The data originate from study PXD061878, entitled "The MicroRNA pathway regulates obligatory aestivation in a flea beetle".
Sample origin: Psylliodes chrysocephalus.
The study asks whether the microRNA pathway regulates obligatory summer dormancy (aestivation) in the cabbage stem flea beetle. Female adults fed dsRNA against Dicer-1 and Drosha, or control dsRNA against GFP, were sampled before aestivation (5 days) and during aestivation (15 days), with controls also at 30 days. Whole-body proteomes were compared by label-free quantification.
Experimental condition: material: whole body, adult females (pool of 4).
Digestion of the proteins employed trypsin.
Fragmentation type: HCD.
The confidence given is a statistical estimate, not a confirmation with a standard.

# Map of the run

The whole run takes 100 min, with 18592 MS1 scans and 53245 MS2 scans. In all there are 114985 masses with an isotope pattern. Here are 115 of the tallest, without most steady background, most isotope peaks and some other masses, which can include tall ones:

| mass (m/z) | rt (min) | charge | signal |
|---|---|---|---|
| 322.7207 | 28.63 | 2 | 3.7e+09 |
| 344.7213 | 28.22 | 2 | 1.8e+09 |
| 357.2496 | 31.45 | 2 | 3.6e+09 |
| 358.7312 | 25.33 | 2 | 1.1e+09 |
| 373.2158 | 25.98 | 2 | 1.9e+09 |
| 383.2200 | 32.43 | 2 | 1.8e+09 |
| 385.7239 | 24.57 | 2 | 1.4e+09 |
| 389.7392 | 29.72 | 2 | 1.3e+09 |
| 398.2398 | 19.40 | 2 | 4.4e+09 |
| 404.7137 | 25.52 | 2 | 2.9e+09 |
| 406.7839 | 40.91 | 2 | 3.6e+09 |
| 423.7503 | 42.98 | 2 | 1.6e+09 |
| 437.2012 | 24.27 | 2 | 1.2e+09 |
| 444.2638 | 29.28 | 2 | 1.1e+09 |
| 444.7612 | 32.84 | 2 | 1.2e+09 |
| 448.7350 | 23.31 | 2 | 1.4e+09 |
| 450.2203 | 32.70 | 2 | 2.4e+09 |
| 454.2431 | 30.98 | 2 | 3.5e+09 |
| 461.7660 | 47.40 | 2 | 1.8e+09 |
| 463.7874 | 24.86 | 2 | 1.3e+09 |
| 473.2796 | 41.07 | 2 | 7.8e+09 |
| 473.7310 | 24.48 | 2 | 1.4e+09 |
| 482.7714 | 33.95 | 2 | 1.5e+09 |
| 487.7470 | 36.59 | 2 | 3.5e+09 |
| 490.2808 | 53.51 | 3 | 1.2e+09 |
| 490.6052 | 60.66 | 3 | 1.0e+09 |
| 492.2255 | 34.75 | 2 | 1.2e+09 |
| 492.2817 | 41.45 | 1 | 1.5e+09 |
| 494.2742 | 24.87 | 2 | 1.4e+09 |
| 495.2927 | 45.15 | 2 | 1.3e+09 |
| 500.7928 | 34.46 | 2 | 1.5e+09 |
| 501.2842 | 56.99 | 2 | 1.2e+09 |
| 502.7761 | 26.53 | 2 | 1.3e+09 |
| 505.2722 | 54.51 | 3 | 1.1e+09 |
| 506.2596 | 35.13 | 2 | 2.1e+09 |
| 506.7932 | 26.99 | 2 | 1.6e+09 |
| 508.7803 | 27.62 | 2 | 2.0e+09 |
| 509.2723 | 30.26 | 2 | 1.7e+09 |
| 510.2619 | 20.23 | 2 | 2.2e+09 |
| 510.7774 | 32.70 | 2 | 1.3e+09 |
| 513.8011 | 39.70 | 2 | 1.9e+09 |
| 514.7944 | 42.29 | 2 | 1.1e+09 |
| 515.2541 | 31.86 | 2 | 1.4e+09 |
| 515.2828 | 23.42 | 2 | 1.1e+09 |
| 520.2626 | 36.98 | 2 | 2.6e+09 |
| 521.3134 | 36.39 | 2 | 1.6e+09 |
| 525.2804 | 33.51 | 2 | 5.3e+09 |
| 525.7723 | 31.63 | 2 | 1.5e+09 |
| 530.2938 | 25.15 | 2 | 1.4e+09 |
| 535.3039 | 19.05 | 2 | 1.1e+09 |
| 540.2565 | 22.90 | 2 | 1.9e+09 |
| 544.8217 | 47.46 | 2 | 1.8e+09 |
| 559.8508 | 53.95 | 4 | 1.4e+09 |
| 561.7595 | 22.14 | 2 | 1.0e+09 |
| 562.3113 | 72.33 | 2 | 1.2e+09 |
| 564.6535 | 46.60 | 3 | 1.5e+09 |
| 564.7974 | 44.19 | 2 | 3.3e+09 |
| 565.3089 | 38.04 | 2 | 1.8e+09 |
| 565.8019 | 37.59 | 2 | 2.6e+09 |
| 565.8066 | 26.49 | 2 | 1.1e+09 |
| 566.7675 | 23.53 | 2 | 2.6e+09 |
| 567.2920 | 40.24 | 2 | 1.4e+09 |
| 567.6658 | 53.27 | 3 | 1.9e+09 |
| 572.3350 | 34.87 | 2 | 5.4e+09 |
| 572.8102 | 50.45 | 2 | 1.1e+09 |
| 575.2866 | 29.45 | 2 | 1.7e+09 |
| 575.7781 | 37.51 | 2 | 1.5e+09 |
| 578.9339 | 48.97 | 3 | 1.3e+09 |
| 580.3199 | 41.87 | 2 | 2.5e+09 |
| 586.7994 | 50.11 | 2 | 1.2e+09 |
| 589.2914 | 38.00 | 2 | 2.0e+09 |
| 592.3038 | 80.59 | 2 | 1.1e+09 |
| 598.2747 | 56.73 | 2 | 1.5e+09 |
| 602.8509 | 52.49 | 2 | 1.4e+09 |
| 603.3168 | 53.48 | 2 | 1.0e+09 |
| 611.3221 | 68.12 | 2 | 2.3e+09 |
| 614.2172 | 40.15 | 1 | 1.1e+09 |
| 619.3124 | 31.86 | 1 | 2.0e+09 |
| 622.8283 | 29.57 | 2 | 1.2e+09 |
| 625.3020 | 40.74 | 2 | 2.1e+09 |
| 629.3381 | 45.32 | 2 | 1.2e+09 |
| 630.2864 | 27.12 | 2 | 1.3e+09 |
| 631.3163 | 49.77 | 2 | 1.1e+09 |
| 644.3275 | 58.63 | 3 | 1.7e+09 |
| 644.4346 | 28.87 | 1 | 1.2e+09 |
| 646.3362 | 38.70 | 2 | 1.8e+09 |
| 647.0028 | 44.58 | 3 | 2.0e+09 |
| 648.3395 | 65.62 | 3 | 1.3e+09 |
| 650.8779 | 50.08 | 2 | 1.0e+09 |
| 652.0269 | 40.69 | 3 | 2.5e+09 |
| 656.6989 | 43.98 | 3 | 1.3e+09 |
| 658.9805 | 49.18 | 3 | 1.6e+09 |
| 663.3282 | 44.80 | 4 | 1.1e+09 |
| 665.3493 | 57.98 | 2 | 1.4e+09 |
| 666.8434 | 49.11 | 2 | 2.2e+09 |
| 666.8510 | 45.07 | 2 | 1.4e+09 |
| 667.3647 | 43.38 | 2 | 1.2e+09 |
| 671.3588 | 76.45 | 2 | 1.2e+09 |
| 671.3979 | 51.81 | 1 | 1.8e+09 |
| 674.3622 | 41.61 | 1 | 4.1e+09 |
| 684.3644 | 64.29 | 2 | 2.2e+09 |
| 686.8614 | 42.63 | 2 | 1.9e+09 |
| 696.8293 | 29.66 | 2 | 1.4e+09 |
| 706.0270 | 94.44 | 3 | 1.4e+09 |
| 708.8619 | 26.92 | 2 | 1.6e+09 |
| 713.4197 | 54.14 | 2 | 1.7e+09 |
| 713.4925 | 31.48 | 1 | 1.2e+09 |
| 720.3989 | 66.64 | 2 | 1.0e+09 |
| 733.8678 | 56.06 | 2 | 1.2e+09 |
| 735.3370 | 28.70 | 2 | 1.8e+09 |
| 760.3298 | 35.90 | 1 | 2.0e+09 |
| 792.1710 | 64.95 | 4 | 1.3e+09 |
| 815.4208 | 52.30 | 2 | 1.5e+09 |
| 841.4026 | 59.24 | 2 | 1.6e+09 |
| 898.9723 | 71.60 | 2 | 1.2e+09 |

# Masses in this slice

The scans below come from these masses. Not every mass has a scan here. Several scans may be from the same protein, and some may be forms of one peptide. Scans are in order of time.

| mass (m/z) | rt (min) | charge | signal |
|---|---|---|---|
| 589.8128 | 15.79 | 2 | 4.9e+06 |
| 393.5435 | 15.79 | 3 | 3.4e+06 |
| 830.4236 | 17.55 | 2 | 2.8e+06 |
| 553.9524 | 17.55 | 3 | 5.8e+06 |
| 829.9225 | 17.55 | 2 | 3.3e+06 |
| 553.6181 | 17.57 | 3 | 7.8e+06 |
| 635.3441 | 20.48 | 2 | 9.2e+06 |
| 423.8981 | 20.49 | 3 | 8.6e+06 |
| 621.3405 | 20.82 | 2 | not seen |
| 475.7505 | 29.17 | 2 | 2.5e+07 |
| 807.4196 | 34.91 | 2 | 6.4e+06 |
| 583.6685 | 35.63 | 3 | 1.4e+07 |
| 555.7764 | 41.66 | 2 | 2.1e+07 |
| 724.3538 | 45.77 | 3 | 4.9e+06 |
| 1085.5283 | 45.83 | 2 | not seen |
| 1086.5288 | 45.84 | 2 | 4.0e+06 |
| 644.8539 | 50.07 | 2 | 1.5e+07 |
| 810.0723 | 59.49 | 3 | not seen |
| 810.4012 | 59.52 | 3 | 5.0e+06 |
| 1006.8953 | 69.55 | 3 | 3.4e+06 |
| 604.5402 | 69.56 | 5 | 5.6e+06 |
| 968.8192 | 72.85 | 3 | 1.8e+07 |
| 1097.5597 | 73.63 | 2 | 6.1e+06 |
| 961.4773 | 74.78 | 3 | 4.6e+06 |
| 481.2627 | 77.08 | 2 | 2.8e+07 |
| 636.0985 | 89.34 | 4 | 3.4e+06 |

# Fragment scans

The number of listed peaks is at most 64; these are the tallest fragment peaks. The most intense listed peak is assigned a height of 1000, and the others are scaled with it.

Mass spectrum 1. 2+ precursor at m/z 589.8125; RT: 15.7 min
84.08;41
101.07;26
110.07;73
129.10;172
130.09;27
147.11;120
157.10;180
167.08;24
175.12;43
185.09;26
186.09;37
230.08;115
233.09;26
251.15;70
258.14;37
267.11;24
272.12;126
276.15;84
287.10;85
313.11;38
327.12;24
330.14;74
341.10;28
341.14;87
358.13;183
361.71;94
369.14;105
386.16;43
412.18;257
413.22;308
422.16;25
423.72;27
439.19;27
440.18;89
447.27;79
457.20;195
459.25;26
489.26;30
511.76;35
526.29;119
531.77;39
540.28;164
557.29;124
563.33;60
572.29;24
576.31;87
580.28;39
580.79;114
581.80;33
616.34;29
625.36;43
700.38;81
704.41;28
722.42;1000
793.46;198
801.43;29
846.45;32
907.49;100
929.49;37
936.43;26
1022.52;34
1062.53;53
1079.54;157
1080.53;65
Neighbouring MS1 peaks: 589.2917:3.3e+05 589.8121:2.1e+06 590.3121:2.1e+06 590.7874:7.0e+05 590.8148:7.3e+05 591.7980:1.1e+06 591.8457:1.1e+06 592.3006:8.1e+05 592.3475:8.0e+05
Ions assigned: 147.11 y1, 276.15 y2, 413.22 y3, 526.29 y4, 625.36 y5, 722.42 y6, 361.71 y6^2, 793.46 y7, 907.49 y8, 1022.52 y9, 511.76 y9^2, 1079.54 y10, 540.28 y10^2, 157.10 b2, 272.12 b3, 386.16 b4, 457.20 b5, 130.09 y1-NH3, 258.14 y2-H2O, 704.41 y6-H2O, 1062.53 y10-NH3, 531.77 y10-NH3^2, 369.14 b4-NH3, 439.19 b5-H2O, 440.18 b5-NH3, 129.10 a2, 186.09 int. NA, 230.08 int. DN, 251.15 int. IH, 267.11 int. HE, 287.10 int. GDN, 358.13 int. GDNA, 447.27 int. PVIH, 576.31 int. PVIHE, 84.08 immonium K-NH3, 110.07 immonium H
Putative peptide: VGDNAPVIHEK, 0.99

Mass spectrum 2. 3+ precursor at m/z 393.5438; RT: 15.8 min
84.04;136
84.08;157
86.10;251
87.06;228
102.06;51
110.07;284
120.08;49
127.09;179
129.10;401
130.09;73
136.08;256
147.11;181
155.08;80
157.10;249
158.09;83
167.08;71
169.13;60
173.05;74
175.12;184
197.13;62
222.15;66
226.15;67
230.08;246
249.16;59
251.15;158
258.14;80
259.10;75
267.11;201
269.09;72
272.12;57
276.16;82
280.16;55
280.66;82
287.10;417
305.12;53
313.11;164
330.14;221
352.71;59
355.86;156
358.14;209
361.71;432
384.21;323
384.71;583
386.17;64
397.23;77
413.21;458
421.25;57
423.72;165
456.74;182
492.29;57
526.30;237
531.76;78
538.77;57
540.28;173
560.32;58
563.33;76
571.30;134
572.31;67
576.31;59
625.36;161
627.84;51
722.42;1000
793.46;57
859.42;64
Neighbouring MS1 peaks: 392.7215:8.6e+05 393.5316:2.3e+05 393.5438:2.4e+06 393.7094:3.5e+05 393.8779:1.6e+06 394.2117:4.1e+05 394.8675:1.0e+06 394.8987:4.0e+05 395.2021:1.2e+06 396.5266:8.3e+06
The same neutral mass as scan 1, at another charge and at about the same time. Recurring here: that scan's y2, y3, y4, y5, y6, y6^2, y7 and y10^2.
Ions assigned: 147.11 y1, 276.16 y2, 413.21 y3, 526.30 y4, 625.36 y5, 722.42 y6, 361.71 y6^2, 793.46 y7, 397.23 y7^2, 540.28 y10^2, 157.10 b2, 272.12 b3, 386.17 b4, 130.09 y1-NH3, 258.14 y2-H2O, 352.71 y6-H2O^2, 531.76 y10-NH3^2, 129.10 a2, 169.13 int. PV-CO, 173.05 int. GD, 197.13 int. PV, 230.08 int. DN, 251.15 int. IH, 267.11 int. HE, 287.10 int. GDN, 358.14 int. GDNA, 84.04 immonium E-H2O, 84.08 immonium K-NH3, 86.10 immonium L/I, 87.06 immonium N, 102.06 immonium E, 110.07 immonium H
Putative peptide: VGDNAPVIHEK, 0.99

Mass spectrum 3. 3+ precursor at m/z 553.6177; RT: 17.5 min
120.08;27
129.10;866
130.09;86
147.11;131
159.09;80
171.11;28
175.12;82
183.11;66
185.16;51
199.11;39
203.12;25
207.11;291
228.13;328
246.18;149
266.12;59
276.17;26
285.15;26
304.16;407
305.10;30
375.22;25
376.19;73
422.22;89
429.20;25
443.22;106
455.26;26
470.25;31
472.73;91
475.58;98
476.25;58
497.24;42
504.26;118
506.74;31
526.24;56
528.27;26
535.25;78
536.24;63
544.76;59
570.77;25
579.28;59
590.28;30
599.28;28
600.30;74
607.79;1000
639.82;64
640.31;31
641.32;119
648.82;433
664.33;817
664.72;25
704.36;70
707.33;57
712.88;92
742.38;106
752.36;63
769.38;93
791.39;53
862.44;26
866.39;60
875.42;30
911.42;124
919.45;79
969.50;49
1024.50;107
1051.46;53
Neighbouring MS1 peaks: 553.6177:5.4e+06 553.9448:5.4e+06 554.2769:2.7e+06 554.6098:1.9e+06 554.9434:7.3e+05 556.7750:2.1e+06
Ions assigned: 147.11 y1, 246.18 y2, 375.22 y3, 504.26 y4, 641.32 y5, 769.38 y6, 969.50 y8, 600.30 y10^2, 648.82 y11^2, 712.88 y12^2, 475.58 y12^3, 791.39 b7, 707.33 b12^2, 129.10 y1-H2O, 130.09 y1-NH3, 752.36 y6-NH3, 376.19 y6-H2O^2, 476.25 y8-H2O^2, 639.82 y11-H2O^2, 640.31 y11-NH3^2, 704.36 y12-NH3^2, 443.22 b4-NH3, 207.11 a2, 429.20 int. PTET, 528.27 int. PTETV, 120.08 immonium F
Putative peptide: SFKPTETVQHEEVK, 0.99

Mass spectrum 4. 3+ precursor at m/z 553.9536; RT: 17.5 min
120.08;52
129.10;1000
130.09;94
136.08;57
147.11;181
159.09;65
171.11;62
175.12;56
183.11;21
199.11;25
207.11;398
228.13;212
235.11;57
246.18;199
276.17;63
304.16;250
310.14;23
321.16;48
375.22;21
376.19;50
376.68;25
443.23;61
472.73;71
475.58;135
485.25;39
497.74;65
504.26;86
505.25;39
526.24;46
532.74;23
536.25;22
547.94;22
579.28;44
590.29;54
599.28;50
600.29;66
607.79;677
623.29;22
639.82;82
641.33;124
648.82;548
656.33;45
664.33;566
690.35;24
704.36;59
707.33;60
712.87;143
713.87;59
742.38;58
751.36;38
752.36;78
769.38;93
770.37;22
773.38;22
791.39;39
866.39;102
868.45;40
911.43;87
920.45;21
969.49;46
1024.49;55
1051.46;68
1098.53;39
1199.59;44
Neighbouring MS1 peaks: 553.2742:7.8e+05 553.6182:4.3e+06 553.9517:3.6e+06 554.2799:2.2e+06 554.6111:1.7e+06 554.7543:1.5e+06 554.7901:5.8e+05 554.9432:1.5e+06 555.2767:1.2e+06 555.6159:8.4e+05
Ions assigned: 147.11 y1, 246.18 y2, 375.22 y3, 504.26 y4, 641.33 y5, 321.16 y5^2, 769.38 y6, 868.45 y7, 969.49 y8, 485.25 y8^2, 1098.53 y9, 1199.59 y10, 600.29 y10^2, 648.82 y11^2, 712.87 y12^2, 475.58 y12^3, 235.11 b2, 690.35 b6, 791.39 b7, 707.33 b12^2, 129.10 y1-H2O, 130.09 y1-NH3, 751.36 y6-H2O, 752.36 y6-NH3, 376.19 y6-H2O^2, 376.68 y6-NH3^2, 639.82 y11-H2O^2, 704.36 y12-NH3^2, 443.23 b4-NH3, 773.38 b7-H2O, 207.11 a2, 547.94 parent-NH3^3, 171.11 int. PT-CO, 199.11 int. PT, 228.13 int. VQ, 276.17 int. FK, 120.08 immonium F
Putative peptide: SFKPTETVQHEEVK with an M+1 precursor, 0.99

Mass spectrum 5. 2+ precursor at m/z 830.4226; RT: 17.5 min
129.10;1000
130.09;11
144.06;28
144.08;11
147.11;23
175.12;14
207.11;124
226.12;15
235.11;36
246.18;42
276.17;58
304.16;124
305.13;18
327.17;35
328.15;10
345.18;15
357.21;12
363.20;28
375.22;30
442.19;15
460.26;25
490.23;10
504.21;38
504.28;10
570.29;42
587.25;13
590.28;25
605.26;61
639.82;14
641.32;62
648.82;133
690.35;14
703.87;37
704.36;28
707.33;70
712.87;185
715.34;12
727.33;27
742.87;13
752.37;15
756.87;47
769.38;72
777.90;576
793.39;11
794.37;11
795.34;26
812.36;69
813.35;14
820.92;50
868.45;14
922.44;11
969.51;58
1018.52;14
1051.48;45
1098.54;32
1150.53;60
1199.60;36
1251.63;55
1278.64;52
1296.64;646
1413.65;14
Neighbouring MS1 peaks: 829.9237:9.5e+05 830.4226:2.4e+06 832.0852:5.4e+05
Ions assigned: 147.11 y1, 246.18 y2, 375.22 y3, 641.32 y5, 769.38 y6, 868.45 y7, 969.51 y8, 1098.54 y9, 1199.60 y10, 1296.64 y11, 648.82 y11^2, 712.87 y12^2, 235.11 b2, 363.20 b3, 460.26 b4, 690.35 b6, 1018.52 b9, 1413.65 b12, 707.33 b12^2, 756.87 b13^2, 129.10 y1-H2O, 130.09 y1-NH3, 357.21 y3-H2O, 752.37 y6-NH3, 1278.64 y11-H2O, 639.82 y11-H2O^2, 703.87 y12-H2O^2, 704.36 y12-NH3^2, 777.90 y13-NH3^2, 207.11 a2, 820.92 parent-H2O^2, 276.17 int. FK, 328.15 int. PTE
Putative peptide: SFKPTETVQHEEVK with an M+1 precursor, 0.99

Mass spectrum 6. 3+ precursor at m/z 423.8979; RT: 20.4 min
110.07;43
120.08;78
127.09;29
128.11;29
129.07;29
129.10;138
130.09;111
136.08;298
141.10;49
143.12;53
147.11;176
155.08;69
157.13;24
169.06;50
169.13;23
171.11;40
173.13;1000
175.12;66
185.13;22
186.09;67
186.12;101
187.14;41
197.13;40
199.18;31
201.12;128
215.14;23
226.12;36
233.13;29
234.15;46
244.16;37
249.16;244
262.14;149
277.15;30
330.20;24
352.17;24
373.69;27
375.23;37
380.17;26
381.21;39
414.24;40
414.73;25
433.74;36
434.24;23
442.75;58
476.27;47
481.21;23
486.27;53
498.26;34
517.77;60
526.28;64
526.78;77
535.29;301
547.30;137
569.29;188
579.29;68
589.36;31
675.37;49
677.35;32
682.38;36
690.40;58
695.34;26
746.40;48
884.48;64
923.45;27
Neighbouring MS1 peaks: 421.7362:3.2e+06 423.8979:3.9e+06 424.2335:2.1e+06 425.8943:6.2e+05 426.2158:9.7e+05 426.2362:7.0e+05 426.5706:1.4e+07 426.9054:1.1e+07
Ions assigned: 147.11 y1, 262.14 y2, 375.23 y3, 476.27 y4, 589.36 y5, 690.40 y6, 414.24 y7^2, 884.48 y8, 442.75 y8^2, 535.29 y10^2, 201.12 b2, 129.10 y1-H2O, 130.09 y1-NH3, 433.74 y8-H2O^2, 498.26 y9-NH3^2, 526.28 y10-H2O^2, 526.78 y10-NH3^2, 173.13 a2, 143.12 int. LG-CO, 171.11 int. LG, 186.09 int. GQ, 187.14 int. TL-CO, 197.13 int. TL-H2O, 215.14 int. TL, 380.17 int. GQGH, 110.07 immonium H
Putative peptide: SLGQGHTLTIDK, 0.99

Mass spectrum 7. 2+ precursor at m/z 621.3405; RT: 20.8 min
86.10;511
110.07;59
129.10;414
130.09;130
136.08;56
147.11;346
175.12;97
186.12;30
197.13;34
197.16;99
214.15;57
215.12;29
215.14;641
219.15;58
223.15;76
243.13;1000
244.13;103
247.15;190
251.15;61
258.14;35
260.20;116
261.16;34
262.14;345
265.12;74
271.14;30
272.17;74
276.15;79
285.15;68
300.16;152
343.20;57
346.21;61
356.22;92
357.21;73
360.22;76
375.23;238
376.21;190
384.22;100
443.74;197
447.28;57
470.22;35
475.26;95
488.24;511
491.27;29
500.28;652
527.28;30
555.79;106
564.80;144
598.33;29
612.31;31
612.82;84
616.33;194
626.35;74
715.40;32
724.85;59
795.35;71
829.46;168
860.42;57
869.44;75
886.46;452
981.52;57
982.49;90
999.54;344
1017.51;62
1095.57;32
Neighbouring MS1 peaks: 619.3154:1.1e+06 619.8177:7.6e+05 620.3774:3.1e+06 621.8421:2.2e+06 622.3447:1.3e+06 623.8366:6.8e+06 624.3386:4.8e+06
Ions assigned: 147.11 y1, 262.14 y2, 488.24 y4, 616.33 y5, 715.40 y6, 886.46 y8, 443.74 y8^2, 999.54 y9, 500.28 y9^2, 564.80 y10^2, 243.13 b2, 527.28 b5, 626.35 b6, 1095.57 b10, 129.10 y1-H2O, 130.09 y1-NH3, 470.22 y4-H2O, 300.16 y5-NH3^2, 869.44 y8-NH3, 491.27 y9-H2O^2, 555.79 y10-H2O^2, 215.14 a2, 612.82 parent-NH3^2, 271.14 int. GNV, 285.15 int. IGN, 384.22 int. IGNV, 86.10 immonium L/I
Putative peptide: LEIGNVKPEDK, 0.99

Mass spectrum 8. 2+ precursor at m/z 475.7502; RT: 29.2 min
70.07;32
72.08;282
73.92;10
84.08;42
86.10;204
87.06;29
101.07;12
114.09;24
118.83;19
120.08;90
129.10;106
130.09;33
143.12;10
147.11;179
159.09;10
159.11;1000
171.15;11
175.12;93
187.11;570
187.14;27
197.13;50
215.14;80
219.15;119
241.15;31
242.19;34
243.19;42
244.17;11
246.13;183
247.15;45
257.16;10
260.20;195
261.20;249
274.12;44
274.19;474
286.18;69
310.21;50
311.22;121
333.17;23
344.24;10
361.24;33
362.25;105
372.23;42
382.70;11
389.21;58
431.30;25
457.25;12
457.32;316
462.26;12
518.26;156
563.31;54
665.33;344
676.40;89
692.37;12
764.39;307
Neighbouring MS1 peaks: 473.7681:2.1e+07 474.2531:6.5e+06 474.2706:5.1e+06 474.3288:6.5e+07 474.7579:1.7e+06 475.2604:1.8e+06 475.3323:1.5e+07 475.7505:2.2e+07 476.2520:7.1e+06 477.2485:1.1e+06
Ions assigned: 175.12 y1, 274.19 y2, 389.21 y3, 518.26 y4, 665.33 y5, 333.17 y5^2, 764.39 y6, 382.70 y6^2, 187.11 b2, 286.18 b3, 257.16 y2-NH3, 159.11 a2, 72.08 immonium V, 120.08 immonium F
Putative peptide: SVVFEDVR, 0.99

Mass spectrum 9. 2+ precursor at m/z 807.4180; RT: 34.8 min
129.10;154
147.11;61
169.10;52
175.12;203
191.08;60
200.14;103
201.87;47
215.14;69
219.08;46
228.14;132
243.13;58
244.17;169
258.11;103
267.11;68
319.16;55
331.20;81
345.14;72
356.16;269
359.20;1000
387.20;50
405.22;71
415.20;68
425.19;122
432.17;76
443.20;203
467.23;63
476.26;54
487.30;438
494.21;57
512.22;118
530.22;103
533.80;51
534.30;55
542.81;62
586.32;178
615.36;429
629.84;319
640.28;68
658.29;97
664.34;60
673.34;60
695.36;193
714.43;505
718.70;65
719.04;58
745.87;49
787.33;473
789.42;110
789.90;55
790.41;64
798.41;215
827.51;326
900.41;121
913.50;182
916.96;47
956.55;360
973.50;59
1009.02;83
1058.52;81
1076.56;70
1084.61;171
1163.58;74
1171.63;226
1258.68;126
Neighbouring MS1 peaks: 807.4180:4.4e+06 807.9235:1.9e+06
Ions assigned: 175.12 y1, 359.20 y3, 487.30 y4, 615.36 y5, 714.43 y6, 827.51 y7, 956.55 y8, 1084.61 y9, 542.81 y9^2, 586.32 y10^2, 1258.68 y11, 629.84 y11^2, 695.36 y12^2, 356.16 b3, 443.20 b4, 530.22 b5, 658.29 b6, 787.33 b7, 900.41 b8, 533.80 y9-H2O^2, 534.30 y9-NH3^2, 425.19 b4-H2O, 512.22 b5-H2O, 640.28 b6-H2O, 415.20 a4, 798.41 parent-H2O^2, 191.08 int. MS-CO, 200.14 int. VQ-CO, 215.14 int. EI-CO, 219.08 int. MS, 228.14 int. VQ, 243.13 int. EI, 258.11 int. QE, 345.14 int. SQE, 432.17 int. SSQE
Putative peptide: (pyro)-QIMSSQEIVQKPSR, 0.99

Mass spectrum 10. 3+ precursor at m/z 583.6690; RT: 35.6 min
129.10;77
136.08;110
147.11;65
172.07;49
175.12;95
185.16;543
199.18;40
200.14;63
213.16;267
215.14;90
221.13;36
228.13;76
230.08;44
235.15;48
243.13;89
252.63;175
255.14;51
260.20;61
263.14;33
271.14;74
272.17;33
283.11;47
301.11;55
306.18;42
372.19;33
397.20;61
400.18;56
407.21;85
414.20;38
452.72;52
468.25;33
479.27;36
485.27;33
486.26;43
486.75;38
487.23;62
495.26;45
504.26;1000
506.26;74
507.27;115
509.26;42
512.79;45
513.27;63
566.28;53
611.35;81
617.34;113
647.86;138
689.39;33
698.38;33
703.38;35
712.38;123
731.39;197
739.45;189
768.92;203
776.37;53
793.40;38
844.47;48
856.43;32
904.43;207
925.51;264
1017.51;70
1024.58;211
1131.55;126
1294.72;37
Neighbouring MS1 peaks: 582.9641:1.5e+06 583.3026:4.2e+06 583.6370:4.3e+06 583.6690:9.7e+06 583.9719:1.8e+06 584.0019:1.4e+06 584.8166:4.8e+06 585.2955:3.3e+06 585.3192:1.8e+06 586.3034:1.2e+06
Ions assigned: 147.11 y1, 260.20 y2, 739.45 y6, 925.51 y8, 1024.58 y9, 512.79 y9^2, 1294.72 y12, 647.86 y12^2, 712.38 y13^2, 768.92 y14^2, 213.16 b2, 129.10 y1-H2O, 703.38 y13-H2O^2, 185.16 a2, 271.14 int. GNV, 283.11 int. EGN-H2O, 301.11 int. EGN, 400.18 int. EGNV, 414.20 int. LEGN
Putative peptide: VILEGNVVGEPRPEIK, 0.99

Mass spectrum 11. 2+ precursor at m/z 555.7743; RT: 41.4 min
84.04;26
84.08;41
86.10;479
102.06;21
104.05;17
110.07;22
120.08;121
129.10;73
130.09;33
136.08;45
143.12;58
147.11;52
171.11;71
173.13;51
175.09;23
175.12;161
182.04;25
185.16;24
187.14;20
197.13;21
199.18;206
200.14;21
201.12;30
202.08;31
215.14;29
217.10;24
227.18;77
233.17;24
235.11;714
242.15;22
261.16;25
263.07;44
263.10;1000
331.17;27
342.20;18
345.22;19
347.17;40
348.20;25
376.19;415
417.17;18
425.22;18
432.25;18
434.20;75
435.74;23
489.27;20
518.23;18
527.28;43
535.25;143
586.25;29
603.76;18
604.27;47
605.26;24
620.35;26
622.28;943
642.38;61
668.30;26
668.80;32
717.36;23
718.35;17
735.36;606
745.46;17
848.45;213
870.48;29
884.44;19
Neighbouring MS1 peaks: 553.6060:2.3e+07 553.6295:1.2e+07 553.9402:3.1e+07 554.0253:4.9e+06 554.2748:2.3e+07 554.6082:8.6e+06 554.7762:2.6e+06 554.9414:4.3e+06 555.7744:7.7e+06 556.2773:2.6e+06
Ions assigned: 175.12 y1, 347.17 y3, 434.20 y4, 535.25 y5, 622.28 y6, 735.36 y7, 848.45 y8, 263.10 b2, 376.19 b3, 489.27 b4, 417.17 y4-NH3, 604.27 y6-H2O, 717.36 y7-H2O, 235.11 a2, 348.20 a3, 173.13 int. IS-CO, 199.18 int. LI-CO, 201.12 int. IS, 227.18 int. LI, 233.17 int. FL-CO, 261.16 int. FL, 86.10 immonium L/I, 120.08 immonium F
Putative peptide: DFLISTSGDR, 0.99

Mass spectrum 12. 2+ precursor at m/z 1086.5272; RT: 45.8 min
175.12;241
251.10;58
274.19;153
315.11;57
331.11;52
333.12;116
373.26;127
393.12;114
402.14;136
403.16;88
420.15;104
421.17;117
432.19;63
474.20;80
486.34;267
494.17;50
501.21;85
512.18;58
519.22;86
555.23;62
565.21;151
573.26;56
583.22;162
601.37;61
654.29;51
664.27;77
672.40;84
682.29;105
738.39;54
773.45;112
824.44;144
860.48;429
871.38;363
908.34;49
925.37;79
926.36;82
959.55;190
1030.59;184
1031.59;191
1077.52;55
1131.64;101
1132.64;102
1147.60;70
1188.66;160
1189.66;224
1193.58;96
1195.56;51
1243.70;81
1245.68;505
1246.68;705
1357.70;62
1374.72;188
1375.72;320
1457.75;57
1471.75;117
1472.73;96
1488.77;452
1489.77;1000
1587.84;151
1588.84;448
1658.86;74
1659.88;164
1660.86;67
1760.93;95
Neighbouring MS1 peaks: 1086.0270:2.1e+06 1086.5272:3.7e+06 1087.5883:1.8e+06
Ions assigned: 175.12 y1, 274.19 y2, 373.26 y3, 486.34 y4, 601.37 y5, 672.40 y6, 773.45 y7, 860.48 y8, 959.55 y9, 1030.59 y10, 1131.64 y11, 1188.66 y12, 1245.68 y13, 1374.72 y14, 1488.77 y15, 1587.84 y16, 1658.86 y17, 251.10 b2, 512.18 b4, 583.22 b5, 682.29 b6, 925.37 b8, 1357.70 y14-NH3, 1471.75 y15-NH3, 393.12 b3-H2O, 494.17 b4-H2O, 565.21 b5-H2O, 664.27 b6-H2O, 908.34 b8-NH3, 654.29 a6, 315.11 int. C(cam)TA-H2O, 333.12 int. C(cam)TA, 420.15 int. SC(cam)TA, 432.19 int. C(cam)TAV, 1031.59 y10 iso1, 1132.64 y11 iso1, 1189.66 y12 iso1, 1246.68 y13 iso1, 1375.72 y14 iso1, 1489.77 y15 iso1, 1588.84 y16 iso1
Putative peptide: YSC(cam)TAVNEGGTAVSTADLVVR with an M+2 precursor, 0.99

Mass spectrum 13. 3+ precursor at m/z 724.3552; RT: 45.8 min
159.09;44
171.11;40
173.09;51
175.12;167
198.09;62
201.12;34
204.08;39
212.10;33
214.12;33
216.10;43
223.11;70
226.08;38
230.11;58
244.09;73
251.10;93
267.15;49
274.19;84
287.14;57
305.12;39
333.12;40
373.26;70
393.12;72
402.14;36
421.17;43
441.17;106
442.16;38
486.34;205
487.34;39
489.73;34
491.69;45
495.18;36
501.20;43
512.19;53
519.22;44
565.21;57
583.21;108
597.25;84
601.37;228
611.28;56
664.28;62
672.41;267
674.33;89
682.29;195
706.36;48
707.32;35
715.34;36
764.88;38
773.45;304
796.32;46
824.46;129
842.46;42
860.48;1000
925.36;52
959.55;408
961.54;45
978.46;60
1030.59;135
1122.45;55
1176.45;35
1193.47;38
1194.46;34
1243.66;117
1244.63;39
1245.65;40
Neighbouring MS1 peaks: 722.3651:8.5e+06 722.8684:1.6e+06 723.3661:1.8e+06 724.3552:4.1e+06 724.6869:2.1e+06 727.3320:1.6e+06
Ions assigned: 175.12 y1, 274.19 y2, 373.26 y3, 486.34 y4, 601.37 y5, 672.41 y6, 773.45 y7, 860.48 y8, 959.55 y9, 1030.59 y10, 251.10 b2, 583.21 b5, 682.29 b6, 393.12 b3-H2O, 565.21 b5-H2O, 664.28 b6-H2O, 1122.45 b11-H2O, 223.11 a2, 171.11 int. AV, 173.09 int. TA, 198.09 int. GGT-H2O, 212.10 int. GTA-H2O, 214.12 int. VN, 216.10 int. GGT, 230.11 int. GTA, 244.09 int. NE, 287.14 int. GGTA
Putative peptide: YSC(cam)TAVNEGGTAVSTADLVVR with an M+1 precursor, 0.99

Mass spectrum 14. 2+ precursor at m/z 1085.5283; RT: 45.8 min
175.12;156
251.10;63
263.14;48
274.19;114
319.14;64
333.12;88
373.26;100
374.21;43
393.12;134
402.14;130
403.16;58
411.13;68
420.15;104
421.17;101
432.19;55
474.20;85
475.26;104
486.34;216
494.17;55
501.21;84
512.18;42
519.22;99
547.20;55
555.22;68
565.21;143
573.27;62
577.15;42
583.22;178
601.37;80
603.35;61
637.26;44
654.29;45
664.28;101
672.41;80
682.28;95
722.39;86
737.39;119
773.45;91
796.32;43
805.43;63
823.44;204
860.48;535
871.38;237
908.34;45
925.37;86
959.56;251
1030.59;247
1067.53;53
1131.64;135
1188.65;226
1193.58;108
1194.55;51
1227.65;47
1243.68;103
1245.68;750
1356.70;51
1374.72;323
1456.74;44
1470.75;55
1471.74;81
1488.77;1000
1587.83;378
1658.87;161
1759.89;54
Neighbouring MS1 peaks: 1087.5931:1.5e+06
Ions assigned: 175.12 y1, 274.19 y2, 373.26 y3, 486.34 y4, 601.37 y5, 672.41 y6, 773.45 y7, 860.48 y8, 959.56 y9, 1030.59 y10, 1131.64 y11, 1188.65 y12, 1245.68 y13, 1374.72 y14, 1488.77 y15, 1587.83 y16, 1658.87 y17, 1759.89 y18, 251.10 b2, 411.13 b3, 512.18 b4, 583.22 b5, 682.28 b6, 796.32 b7, 925.37 b8, 1227.65 y13-H2O, 1356.70 y14-H2O, 1470.75 y15-H2O, 1471.74 y15-NH3, 393.12 b3-H2O, 494.17 b4-H2O, 565.21 b5-H2O, 664.28 b6-H2O, 908.34 b8-NH3, 555.22 a5, 654.29 a6, 333.12 int. C(cam)TA, 420.15 int. SC(cam)TA, 432.19 int. C(cam)TAV
Putative peptide: YSC(cam)TAVNEGGTAVSTADLVVR, 0.99

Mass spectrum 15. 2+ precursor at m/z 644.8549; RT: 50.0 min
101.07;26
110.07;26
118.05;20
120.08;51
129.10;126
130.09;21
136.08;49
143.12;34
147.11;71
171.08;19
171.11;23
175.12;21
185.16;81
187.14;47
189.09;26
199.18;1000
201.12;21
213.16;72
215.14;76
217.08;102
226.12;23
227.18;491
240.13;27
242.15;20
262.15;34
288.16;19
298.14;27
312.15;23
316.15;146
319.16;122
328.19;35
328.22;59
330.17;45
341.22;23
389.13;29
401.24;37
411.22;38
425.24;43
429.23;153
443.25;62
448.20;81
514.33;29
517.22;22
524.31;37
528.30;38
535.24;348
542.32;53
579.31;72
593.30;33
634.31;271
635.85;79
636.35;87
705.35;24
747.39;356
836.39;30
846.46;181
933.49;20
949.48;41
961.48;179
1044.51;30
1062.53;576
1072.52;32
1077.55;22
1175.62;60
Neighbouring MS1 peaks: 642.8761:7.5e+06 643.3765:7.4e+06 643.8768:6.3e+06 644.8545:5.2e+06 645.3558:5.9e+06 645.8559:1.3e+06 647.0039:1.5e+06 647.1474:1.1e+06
Ions assigned: 147.11 y1, 319.16 y3, 448.20 y4, 535.24 y5, 634.31 y6, 747.39 y7, 846.46 y8, 961.48 y9, 1062.53 y10, 1175.62 y11, 227.18 b2, 328.22 b3, 443.25 b4, 542.32 b5, 129.10 y1-H2O, 130.09 y1-NH3, 1044.51 y10-H2O, 579.31 y11-H2O^2, 425.24 b4-H2O, 524.31 b5-H2O, 199.18 a2, 635.85 parent-H2O^2, 185.16 int. VL-CO, 187.14 int. LT-CO, 189.09 int. TD-CO, 213.16 int. VL, 215.14 int. LT, 217.08 int. TD, 298.14 int. TDV-H2O, 312.15 int. LTD-H2O, 316.15 int. TDV, 328.19 int. DVL, 330.17 int. LTD, 389.13 int. SEGD, 429.23 int. LTDV, 636.35 parent-H2O^2 iso1
Putative peptide: LLTDVLVSEGDK, 0.99

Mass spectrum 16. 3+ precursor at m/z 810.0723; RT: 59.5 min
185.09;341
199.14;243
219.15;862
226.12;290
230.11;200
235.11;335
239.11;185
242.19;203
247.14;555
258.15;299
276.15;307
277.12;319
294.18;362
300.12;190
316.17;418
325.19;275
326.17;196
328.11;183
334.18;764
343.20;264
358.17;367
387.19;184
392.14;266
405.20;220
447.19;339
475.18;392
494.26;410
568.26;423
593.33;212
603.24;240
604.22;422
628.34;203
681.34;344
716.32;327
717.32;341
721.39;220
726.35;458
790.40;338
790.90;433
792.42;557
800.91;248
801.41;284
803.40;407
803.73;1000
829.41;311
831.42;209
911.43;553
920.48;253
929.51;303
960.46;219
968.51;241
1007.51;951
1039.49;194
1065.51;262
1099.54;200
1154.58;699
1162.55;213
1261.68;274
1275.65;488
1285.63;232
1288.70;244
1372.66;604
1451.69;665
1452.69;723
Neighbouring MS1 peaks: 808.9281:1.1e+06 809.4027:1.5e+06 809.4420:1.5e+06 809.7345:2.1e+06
Ions assigned: 276.15 y2, 568.26 y4, 681.34 y5, 911.43 y7, 1039.49 y8, 1451.69 y12, 726.35 y12^2, 790.40 y13^2, 230.11 b2, 258.15 y2-H2O, 387.19 y3-H2O, 328.11 b3-NH3, 475.18 b4-NH3, 603.24 b5-H2O, 604.22 b5-NH3, 716.32 b6-H2O, 829.41 b7-H2O, 803.40 parent-H2O^3, 803.73 parent-NH3^3, 300.12 int. PSD, 325.19 int. LQT-H2O, 343.20 int. LQT, 392.14 int. DFE, 717.32 b6-H2O iso1, 790.90 y13^2 iso1, 1452.69 y12 iso1
Putative peptide: QTDFEIIKPSDLQTEIYEEK with an M+2 precursor, 0.90

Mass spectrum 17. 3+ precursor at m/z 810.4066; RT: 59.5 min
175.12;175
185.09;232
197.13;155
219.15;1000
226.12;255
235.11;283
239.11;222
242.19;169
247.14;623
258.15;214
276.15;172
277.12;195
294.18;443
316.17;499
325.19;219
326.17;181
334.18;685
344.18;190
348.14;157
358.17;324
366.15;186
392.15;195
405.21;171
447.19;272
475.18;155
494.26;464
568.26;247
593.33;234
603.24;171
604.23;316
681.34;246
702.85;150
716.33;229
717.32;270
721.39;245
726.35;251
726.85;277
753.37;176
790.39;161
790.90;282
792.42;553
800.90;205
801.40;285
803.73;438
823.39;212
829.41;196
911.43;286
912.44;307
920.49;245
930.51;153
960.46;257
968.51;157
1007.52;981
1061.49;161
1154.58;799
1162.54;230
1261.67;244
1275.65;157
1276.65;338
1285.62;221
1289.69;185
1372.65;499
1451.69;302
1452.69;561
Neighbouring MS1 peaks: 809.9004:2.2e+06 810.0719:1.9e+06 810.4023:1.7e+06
Ions assigned: 276.15 y2, 568.26 y4, 681.34 y5, 911.43 y7, 1451.69 y12, 726.35 y12^2, 790.39 y13^2, 258.15 y2-H2O, 475.18 b4-NH3, 603.24 b5-H2O, 604.23 b5-NH3, 716.33 b6-H2O, 829.41 b7-H2O, 803.73 parent-NH3^3, 726.85 y12^2 iso1, 912.44 y7 iso1, 1452.69 y12 iso1
Putative peptide: QTDFEIIKPSDLQTEIYEEK with an M+3 precursor, 0.90

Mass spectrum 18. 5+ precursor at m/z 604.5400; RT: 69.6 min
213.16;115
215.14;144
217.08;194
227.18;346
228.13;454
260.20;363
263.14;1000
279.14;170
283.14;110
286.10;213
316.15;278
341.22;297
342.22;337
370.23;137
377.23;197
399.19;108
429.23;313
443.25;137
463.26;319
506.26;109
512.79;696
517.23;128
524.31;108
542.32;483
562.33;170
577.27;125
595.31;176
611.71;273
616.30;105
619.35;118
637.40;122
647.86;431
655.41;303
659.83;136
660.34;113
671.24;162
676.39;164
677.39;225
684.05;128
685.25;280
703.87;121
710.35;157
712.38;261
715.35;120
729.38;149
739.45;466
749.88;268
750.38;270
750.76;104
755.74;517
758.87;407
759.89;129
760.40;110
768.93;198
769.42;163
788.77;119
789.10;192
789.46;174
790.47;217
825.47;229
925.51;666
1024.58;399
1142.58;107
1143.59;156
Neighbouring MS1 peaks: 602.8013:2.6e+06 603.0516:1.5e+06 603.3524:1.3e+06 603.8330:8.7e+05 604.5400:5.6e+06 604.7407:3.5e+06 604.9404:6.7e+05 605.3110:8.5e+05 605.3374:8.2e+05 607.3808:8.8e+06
Against scan 10, this peptide measures about 1269.68 Da heavier. Shared peaks include scan 10's y2, y6, y8, y9, y9^2, y12^2 and y13^2.
Ions assigned: 260.20 y2, 739.45 y6, 370.23 y6^2, 925.51 y8, 463.26 y8^2, 1024.58 y9, 512.79 y9^2, 562.33 y10^2, 619.35 y11^2, 647.86 y12^2, 712.38 y13^2, 825.47 y15^2, 755.74 y21^3, 788.77 y22^3, 227.18 b2, 443.25 b4, 542.32 b5, 655.41 b6, 703.87 y13-NH3^2, 760.40 y14-NH3^2, 524.31 b5-H2O, 637.40 b6-H2O, 676.39 b13-H2O^2, 789.46 b15-H2O^2, 213.16 int. VL, 215.14 int. LT, 217.08 int. TD, 316.15 int. TDV, 429.23 int. LTDV
Putative peptide: LLTDVLVSEGDKVILEGNVVGEPRPEIK, 0.99

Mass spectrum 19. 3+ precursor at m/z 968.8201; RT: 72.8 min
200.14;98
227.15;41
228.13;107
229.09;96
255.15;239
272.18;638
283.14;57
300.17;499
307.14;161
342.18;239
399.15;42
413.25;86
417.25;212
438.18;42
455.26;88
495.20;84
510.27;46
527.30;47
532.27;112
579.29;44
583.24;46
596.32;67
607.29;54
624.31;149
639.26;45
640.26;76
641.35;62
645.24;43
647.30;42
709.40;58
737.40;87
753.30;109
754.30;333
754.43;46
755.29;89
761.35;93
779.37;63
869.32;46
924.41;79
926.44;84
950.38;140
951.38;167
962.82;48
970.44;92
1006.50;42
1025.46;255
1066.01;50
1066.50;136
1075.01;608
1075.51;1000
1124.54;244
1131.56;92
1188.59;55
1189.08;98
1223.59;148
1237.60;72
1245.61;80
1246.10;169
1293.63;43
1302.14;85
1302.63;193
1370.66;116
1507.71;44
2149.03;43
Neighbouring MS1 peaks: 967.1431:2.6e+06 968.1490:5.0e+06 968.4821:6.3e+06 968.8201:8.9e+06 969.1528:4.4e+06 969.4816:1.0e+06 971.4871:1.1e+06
Ions assigned: 417.25 y4, 532.27 y5, 647.30 y6, 761.35 y7, 924.41 y8, 1025.46 y9, 1223.59 y11, 1370.66 y12, 1507.71 y13, 2149.03 y19, 1075.01 y19^2, 1131.56 y20^2, 1188.59 y21^2, 1245.61 y22^2, 1302.14 y23^2, 300.17 b2, 413.25 b3, 527.30 b4, 641.35 b5, 754.43 b6, 1066.01 y19-H2O^2, 1066.50 y19-NH3^2, 1293.63 y23-NH3^2, 510.27 b4-NH3, 624.31 b5-NH3, 737.40 b6-NH3, 272.18 a2, 228.13 int. LN, 229.09 int. NN, 342.18 int. LNN, 455.26 int. LLNN, 1075.51 y19^2 iso1, 1246.10 y22^2 iso1, 1302.63 y23^2 iso1
Putative peptide: WLLNNLPITDTNHFVVTYNDDGNVK with an M+2 precursor, 0.98

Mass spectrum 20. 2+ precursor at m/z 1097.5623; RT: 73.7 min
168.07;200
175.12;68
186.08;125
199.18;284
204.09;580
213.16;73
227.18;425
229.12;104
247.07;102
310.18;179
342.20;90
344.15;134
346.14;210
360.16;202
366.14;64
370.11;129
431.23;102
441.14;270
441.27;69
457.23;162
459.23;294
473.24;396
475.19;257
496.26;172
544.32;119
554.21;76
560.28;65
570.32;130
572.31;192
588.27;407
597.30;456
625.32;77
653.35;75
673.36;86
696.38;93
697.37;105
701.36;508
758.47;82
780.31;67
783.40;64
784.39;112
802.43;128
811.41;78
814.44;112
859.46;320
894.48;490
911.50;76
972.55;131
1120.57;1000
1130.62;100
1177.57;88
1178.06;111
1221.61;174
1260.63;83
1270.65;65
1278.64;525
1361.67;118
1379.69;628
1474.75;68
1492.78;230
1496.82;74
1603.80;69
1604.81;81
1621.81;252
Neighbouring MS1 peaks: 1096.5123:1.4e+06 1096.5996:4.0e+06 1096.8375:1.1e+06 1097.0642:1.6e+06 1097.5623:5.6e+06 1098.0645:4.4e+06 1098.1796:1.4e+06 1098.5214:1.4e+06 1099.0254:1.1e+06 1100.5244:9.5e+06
Ions assigned: 310.18 y2, 496.26 y3, 597.30 y4, 696.38 y5, 894.48 y7, 1120.57 y9, 1221.61 y10, 1278.64 y11, 1379.69 y12, 1492.78 y13, 1621.81 y14, 811.41 y14^2, 227.18 b2, 473.24 b4, 572.31 b5, 701.36 b6, 814.44 b7, 1260.63 y11-H2O, 1361.67 y12-H2O, 1474.75 y13-H2O, 1603.80 y14-H2O, 199.18 a2, 544.32 a5, 673.36 a6, 229.12 int. VE, 247.07 int. MD, 342.20 int. VEI, 344.15 int. DVE, 346.14 int. MDV, 360.16 int. IMD, 457.23 int. DVEI, 459.23 int. IMDV, 475.19 int. MDVE, 625.32 int. PEPTVT, 1604.81 y14-H2O iso1
Putative peptide: IIMDVEITGTPEPTVTWYK with an M+1 precursor, 0.99

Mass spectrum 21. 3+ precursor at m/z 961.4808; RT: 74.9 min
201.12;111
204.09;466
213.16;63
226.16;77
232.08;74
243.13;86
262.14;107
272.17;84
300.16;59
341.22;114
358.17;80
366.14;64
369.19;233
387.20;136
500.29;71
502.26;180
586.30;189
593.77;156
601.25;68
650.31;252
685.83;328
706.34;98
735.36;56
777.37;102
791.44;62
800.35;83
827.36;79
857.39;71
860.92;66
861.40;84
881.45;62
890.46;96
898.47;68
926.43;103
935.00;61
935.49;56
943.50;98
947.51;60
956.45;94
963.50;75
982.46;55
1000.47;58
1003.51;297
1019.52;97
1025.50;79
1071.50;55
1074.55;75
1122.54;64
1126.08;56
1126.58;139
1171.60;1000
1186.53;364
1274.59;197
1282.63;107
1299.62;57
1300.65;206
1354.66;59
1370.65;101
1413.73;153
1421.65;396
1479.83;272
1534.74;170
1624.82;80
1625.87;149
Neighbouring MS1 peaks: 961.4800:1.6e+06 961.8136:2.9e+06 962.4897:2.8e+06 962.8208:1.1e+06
Ions assigned: 1003.51 y9, 502.26 y9^2, 1074.55 y10, 1171.60 y11, 586.30 y11^2, 1300.65 y12, 1413.73 y13, 358.17 b4, 601.25 b7, 800.35 b9, 1000.47 b11, 1071.50 b12, 1186.53 b13, 1299.62 b14, 1370.65 b15, 1282.63 y12-H2O, 982.46 b11-H2O
Putative peptide: ATNAGGEAQSIADIAVIEPAPDSMVEVVK, 0.90

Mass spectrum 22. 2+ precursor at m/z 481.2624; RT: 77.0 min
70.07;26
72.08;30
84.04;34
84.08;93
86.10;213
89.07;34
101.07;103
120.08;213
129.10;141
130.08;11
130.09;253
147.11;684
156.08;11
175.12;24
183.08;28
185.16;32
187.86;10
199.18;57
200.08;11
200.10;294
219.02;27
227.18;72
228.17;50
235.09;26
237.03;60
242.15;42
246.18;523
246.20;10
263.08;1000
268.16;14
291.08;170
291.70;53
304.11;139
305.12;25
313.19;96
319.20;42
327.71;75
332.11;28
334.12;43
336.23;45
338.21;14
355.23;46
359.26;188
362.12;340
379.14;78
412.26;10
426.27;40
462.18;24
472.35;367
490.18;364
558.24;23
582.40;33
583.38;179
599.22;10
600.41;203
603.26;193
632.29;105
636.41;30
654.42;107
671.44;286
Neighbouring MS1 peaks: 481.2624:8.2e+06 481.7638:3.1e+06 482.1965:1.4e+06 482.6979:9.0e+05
Ions assigned: 147.11 y1, 246.18 y2, 359.26 y3, 472.35 y4, 600.41 y5, 671.44 y6, 336.23 y6^2, 291.08 b2, 362.12 b3, 490.18 b4, 603.26 b5, 129.10 y1-H2O, 130.09 y1-NH3, 228.17 y2-H2O, 583.38 y5-NH3, 654.42 y6-NH3, 327.71 y6-NH3^2, 263.08 a2, 334.12 a3, 462.18 a4, 199.18 int. LI-CO, 200.10 int. AQ, 227.18 int. LI, 242.15 int. QL, 313.19 int. AQL, 355.23 int. QLI, 426.27 int. AQLI, 72.08 immonium V, 84.04 immonium Q-NH3, 84.08 immonium K-NH3, 86.10 immonium L/I, 101.07 immonium Q, 120.08 immonium F
Putative peptide: C(pyrocam)FAQLIVK, 0.75

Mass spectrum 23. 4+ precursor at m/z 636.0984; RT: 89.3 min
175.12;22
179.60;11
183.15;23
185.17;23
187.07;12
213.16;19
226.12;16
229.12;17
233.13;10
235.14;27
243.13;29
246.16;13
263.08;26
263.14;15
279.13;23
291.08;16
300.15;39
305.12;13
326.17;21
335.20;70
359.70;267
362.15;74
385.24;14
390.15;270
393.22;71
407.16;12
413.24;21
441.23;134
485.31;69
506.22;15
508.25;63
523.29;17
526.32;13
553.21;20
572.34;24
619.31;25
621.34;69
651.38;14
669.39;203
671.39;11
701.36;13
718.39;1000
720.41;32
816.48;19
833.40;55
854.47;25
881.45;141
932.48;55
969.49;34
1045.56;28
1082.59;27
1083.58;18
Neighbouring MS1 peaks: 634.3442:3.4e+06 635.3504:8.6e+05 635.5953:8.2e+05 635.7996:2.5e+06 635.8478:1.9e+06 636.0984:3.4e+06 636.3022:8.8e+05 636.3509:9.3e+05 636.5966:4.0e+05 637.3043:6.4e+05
Ions assigned: 485.31 y4, 572.34 y5, 669.39 y6, 335.20 y6^2, 854.47 y8, 969.49 y9, 1082.59 y10, 213.16 b2, 619.31 b5, 718.39 b6, 833.40 b7, 932.48 b8, 1045.56 b9, 651.38 y6-H2O, 701.36 b6-NH3, 185.17 a2, 187.07 int. EG, 226.12 int. QP, 229.12 int. LD, 235.14 int. YV-CO, 243.13 int. LE, 263.14 int. YV, 300.15 int. LEG, 407.16 int. DQY, 413.24 int. ILEG, 506.22 int. VDQY, 523.29 int. PSPQI
Putative peptide: IVDQYVDVILEGILDGQPSPQIK with an M+2 precursor, 0.99

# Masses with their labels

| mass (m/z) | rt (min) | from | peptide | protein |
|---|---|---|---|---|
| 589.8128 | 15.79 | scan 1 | VGDNAPVIHEK | Ig-like domain-containing protein (A0A9P0D3B4) |
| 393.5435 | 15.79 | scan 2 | VGDNAPVIHEK | Ig-like domain-containing protein (A0A9P0D3B4) |
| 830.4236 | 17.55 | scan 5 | SFKPTETVQHEEVK with an M+1 precursor | Ig-like domain-containing protein (A0A9P0D3B4) |
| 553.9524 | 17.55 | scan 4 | SFKPTETVQHEEVK with an M+1 precursor | Ig-like domain-containing protein (A0A9P0D3B4) |
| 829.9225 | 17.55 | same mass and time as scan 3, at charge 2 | SFKPTETVQHEEVK | Ig-like domain-containing protein (A0A9P0D3B4) |
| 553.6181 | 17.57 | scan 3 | SFKPTETVQHEEVK | Ig-like domain-containing protein (A0A9P0D3B4) |
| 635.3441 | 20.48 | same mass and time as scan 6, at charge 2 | SLGQGHTLTIDK | Ig-like domain-containing protein (A0A9P0D3B4) |
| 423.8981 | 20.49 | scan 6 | SLGQGHTLTIDK | Ig-like domain-containing protein (A0A9P0D3B4) |
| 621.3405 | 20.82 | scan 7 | LEIGNVKPEDK | Ig-like domain-containing protein (A0A9P0D3B4) |
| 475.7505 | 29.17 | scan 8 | SVVFEDVR | Ig-like domain-containing protein (A0A9P0D3B4) |
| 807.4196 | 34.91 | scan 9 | (pyro)-QIMSSQEIVQKPSR | Ig-like domain-containing protein (A0A9P0D3B4) |
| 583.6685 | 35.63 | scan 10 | VILEGNVVGEPRPEIK | Ig-like domain-containing protein (A0A9P0D3B4) |
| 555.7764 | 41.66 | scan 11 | DFLISTSGDR | Ig-like domain-containing protein (A0A9P0D3B4) |
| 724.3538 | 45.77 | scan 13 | YSC(cam)TAVNEGGTAVSTADLVVR with an M+1 precursor | Ig-like domain-containing protein (A0A9P0D3B4) |
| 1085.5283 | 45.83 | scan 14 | YSC(cam)TAVNEGGTAVSTADLVVR | Ig-like domain-containing protein (A0A9P0D3B4) |
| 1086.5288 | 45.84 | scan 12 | YSC(cam)TAVNEGGTAVSTADLVVR with an M+2 precursor | Ig-like domain-containing protein (A0A9P0D3B4) |
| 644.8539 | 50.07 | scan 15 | LLTDVLVSEGDK | Ig-like domain-containing protein (A0A9P0D3B4) |
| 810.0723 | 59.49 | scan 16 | QTDFEIIKPSDLQTEIYEEK with an M+2 precursor | Ig-like domain-containing protein (A0A9P0D3B4) |
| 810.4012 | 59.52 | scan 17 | QTDFEIIKPSDLQTEIYEEK with an M+3 precursor | Ig-like domain-containing protein (A0A9P0D3B4) |
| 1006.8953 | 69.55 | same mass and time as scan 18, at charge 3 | LLTDVLVSEGDKVILEGNVVGEPRPEIK | Ig-like domain-containing protein (A0A9P0D3B4) |
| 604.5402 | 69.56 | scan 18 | LLTDVLVSEGDKVILEGNVVGEPRPEIK | Ig-like domain-containing protein (A0A9P0D3B4) |
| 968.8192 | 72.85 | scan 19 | WLLNNLPITDTNHFVVTYNDDGNVK with an M+2 precursor | Ig-like domain-containing protein (A0A9P0D3B4) |
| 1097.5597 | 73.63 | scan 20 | IIMDVEITGTPEPTVTWYK with an M+1 precursor | Ig-like domain-containing protein (A0A9P0D3B4) |
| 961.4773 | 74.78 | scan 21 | ATNAGGEAQSIADIAVIEPAPDSMVEVVK | Ig-like domain-containing protein (A0A9P0D3B4) |
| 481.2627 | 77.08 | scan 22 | C(pyrocam)FAQLIVK (uncertain) | Ig-like domain-containing protein (A0A9P0D3B4), if the peptide is right |
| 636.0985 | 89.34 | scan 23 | IVDQYVDVILEGILDGQPSPQIK with an M+2 precursor | Ig-like domain-containing protein (A0A9P0D3B4) |

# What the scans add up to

- Scans 1, 2, 3, 4, 5, 6, 7, 8, 9, 10, 11, 12, 13, 14, 15, 16, 17, 18, 19, 20, 21 and 23: 16 peptides of Ig-like domain-containing protein (PSYICH_LOCUS13317, A0A9P0D3B4). These scans cover residues 1898-1961, 1985-1998, 2045-2054, 2187-2197, 2212-2225, 2239-2261, 2299-2319, 2342-2360, 2377-2388, 2401-2437 and 2524-2543 of its 3913 residues. Scan 22 may belong here too.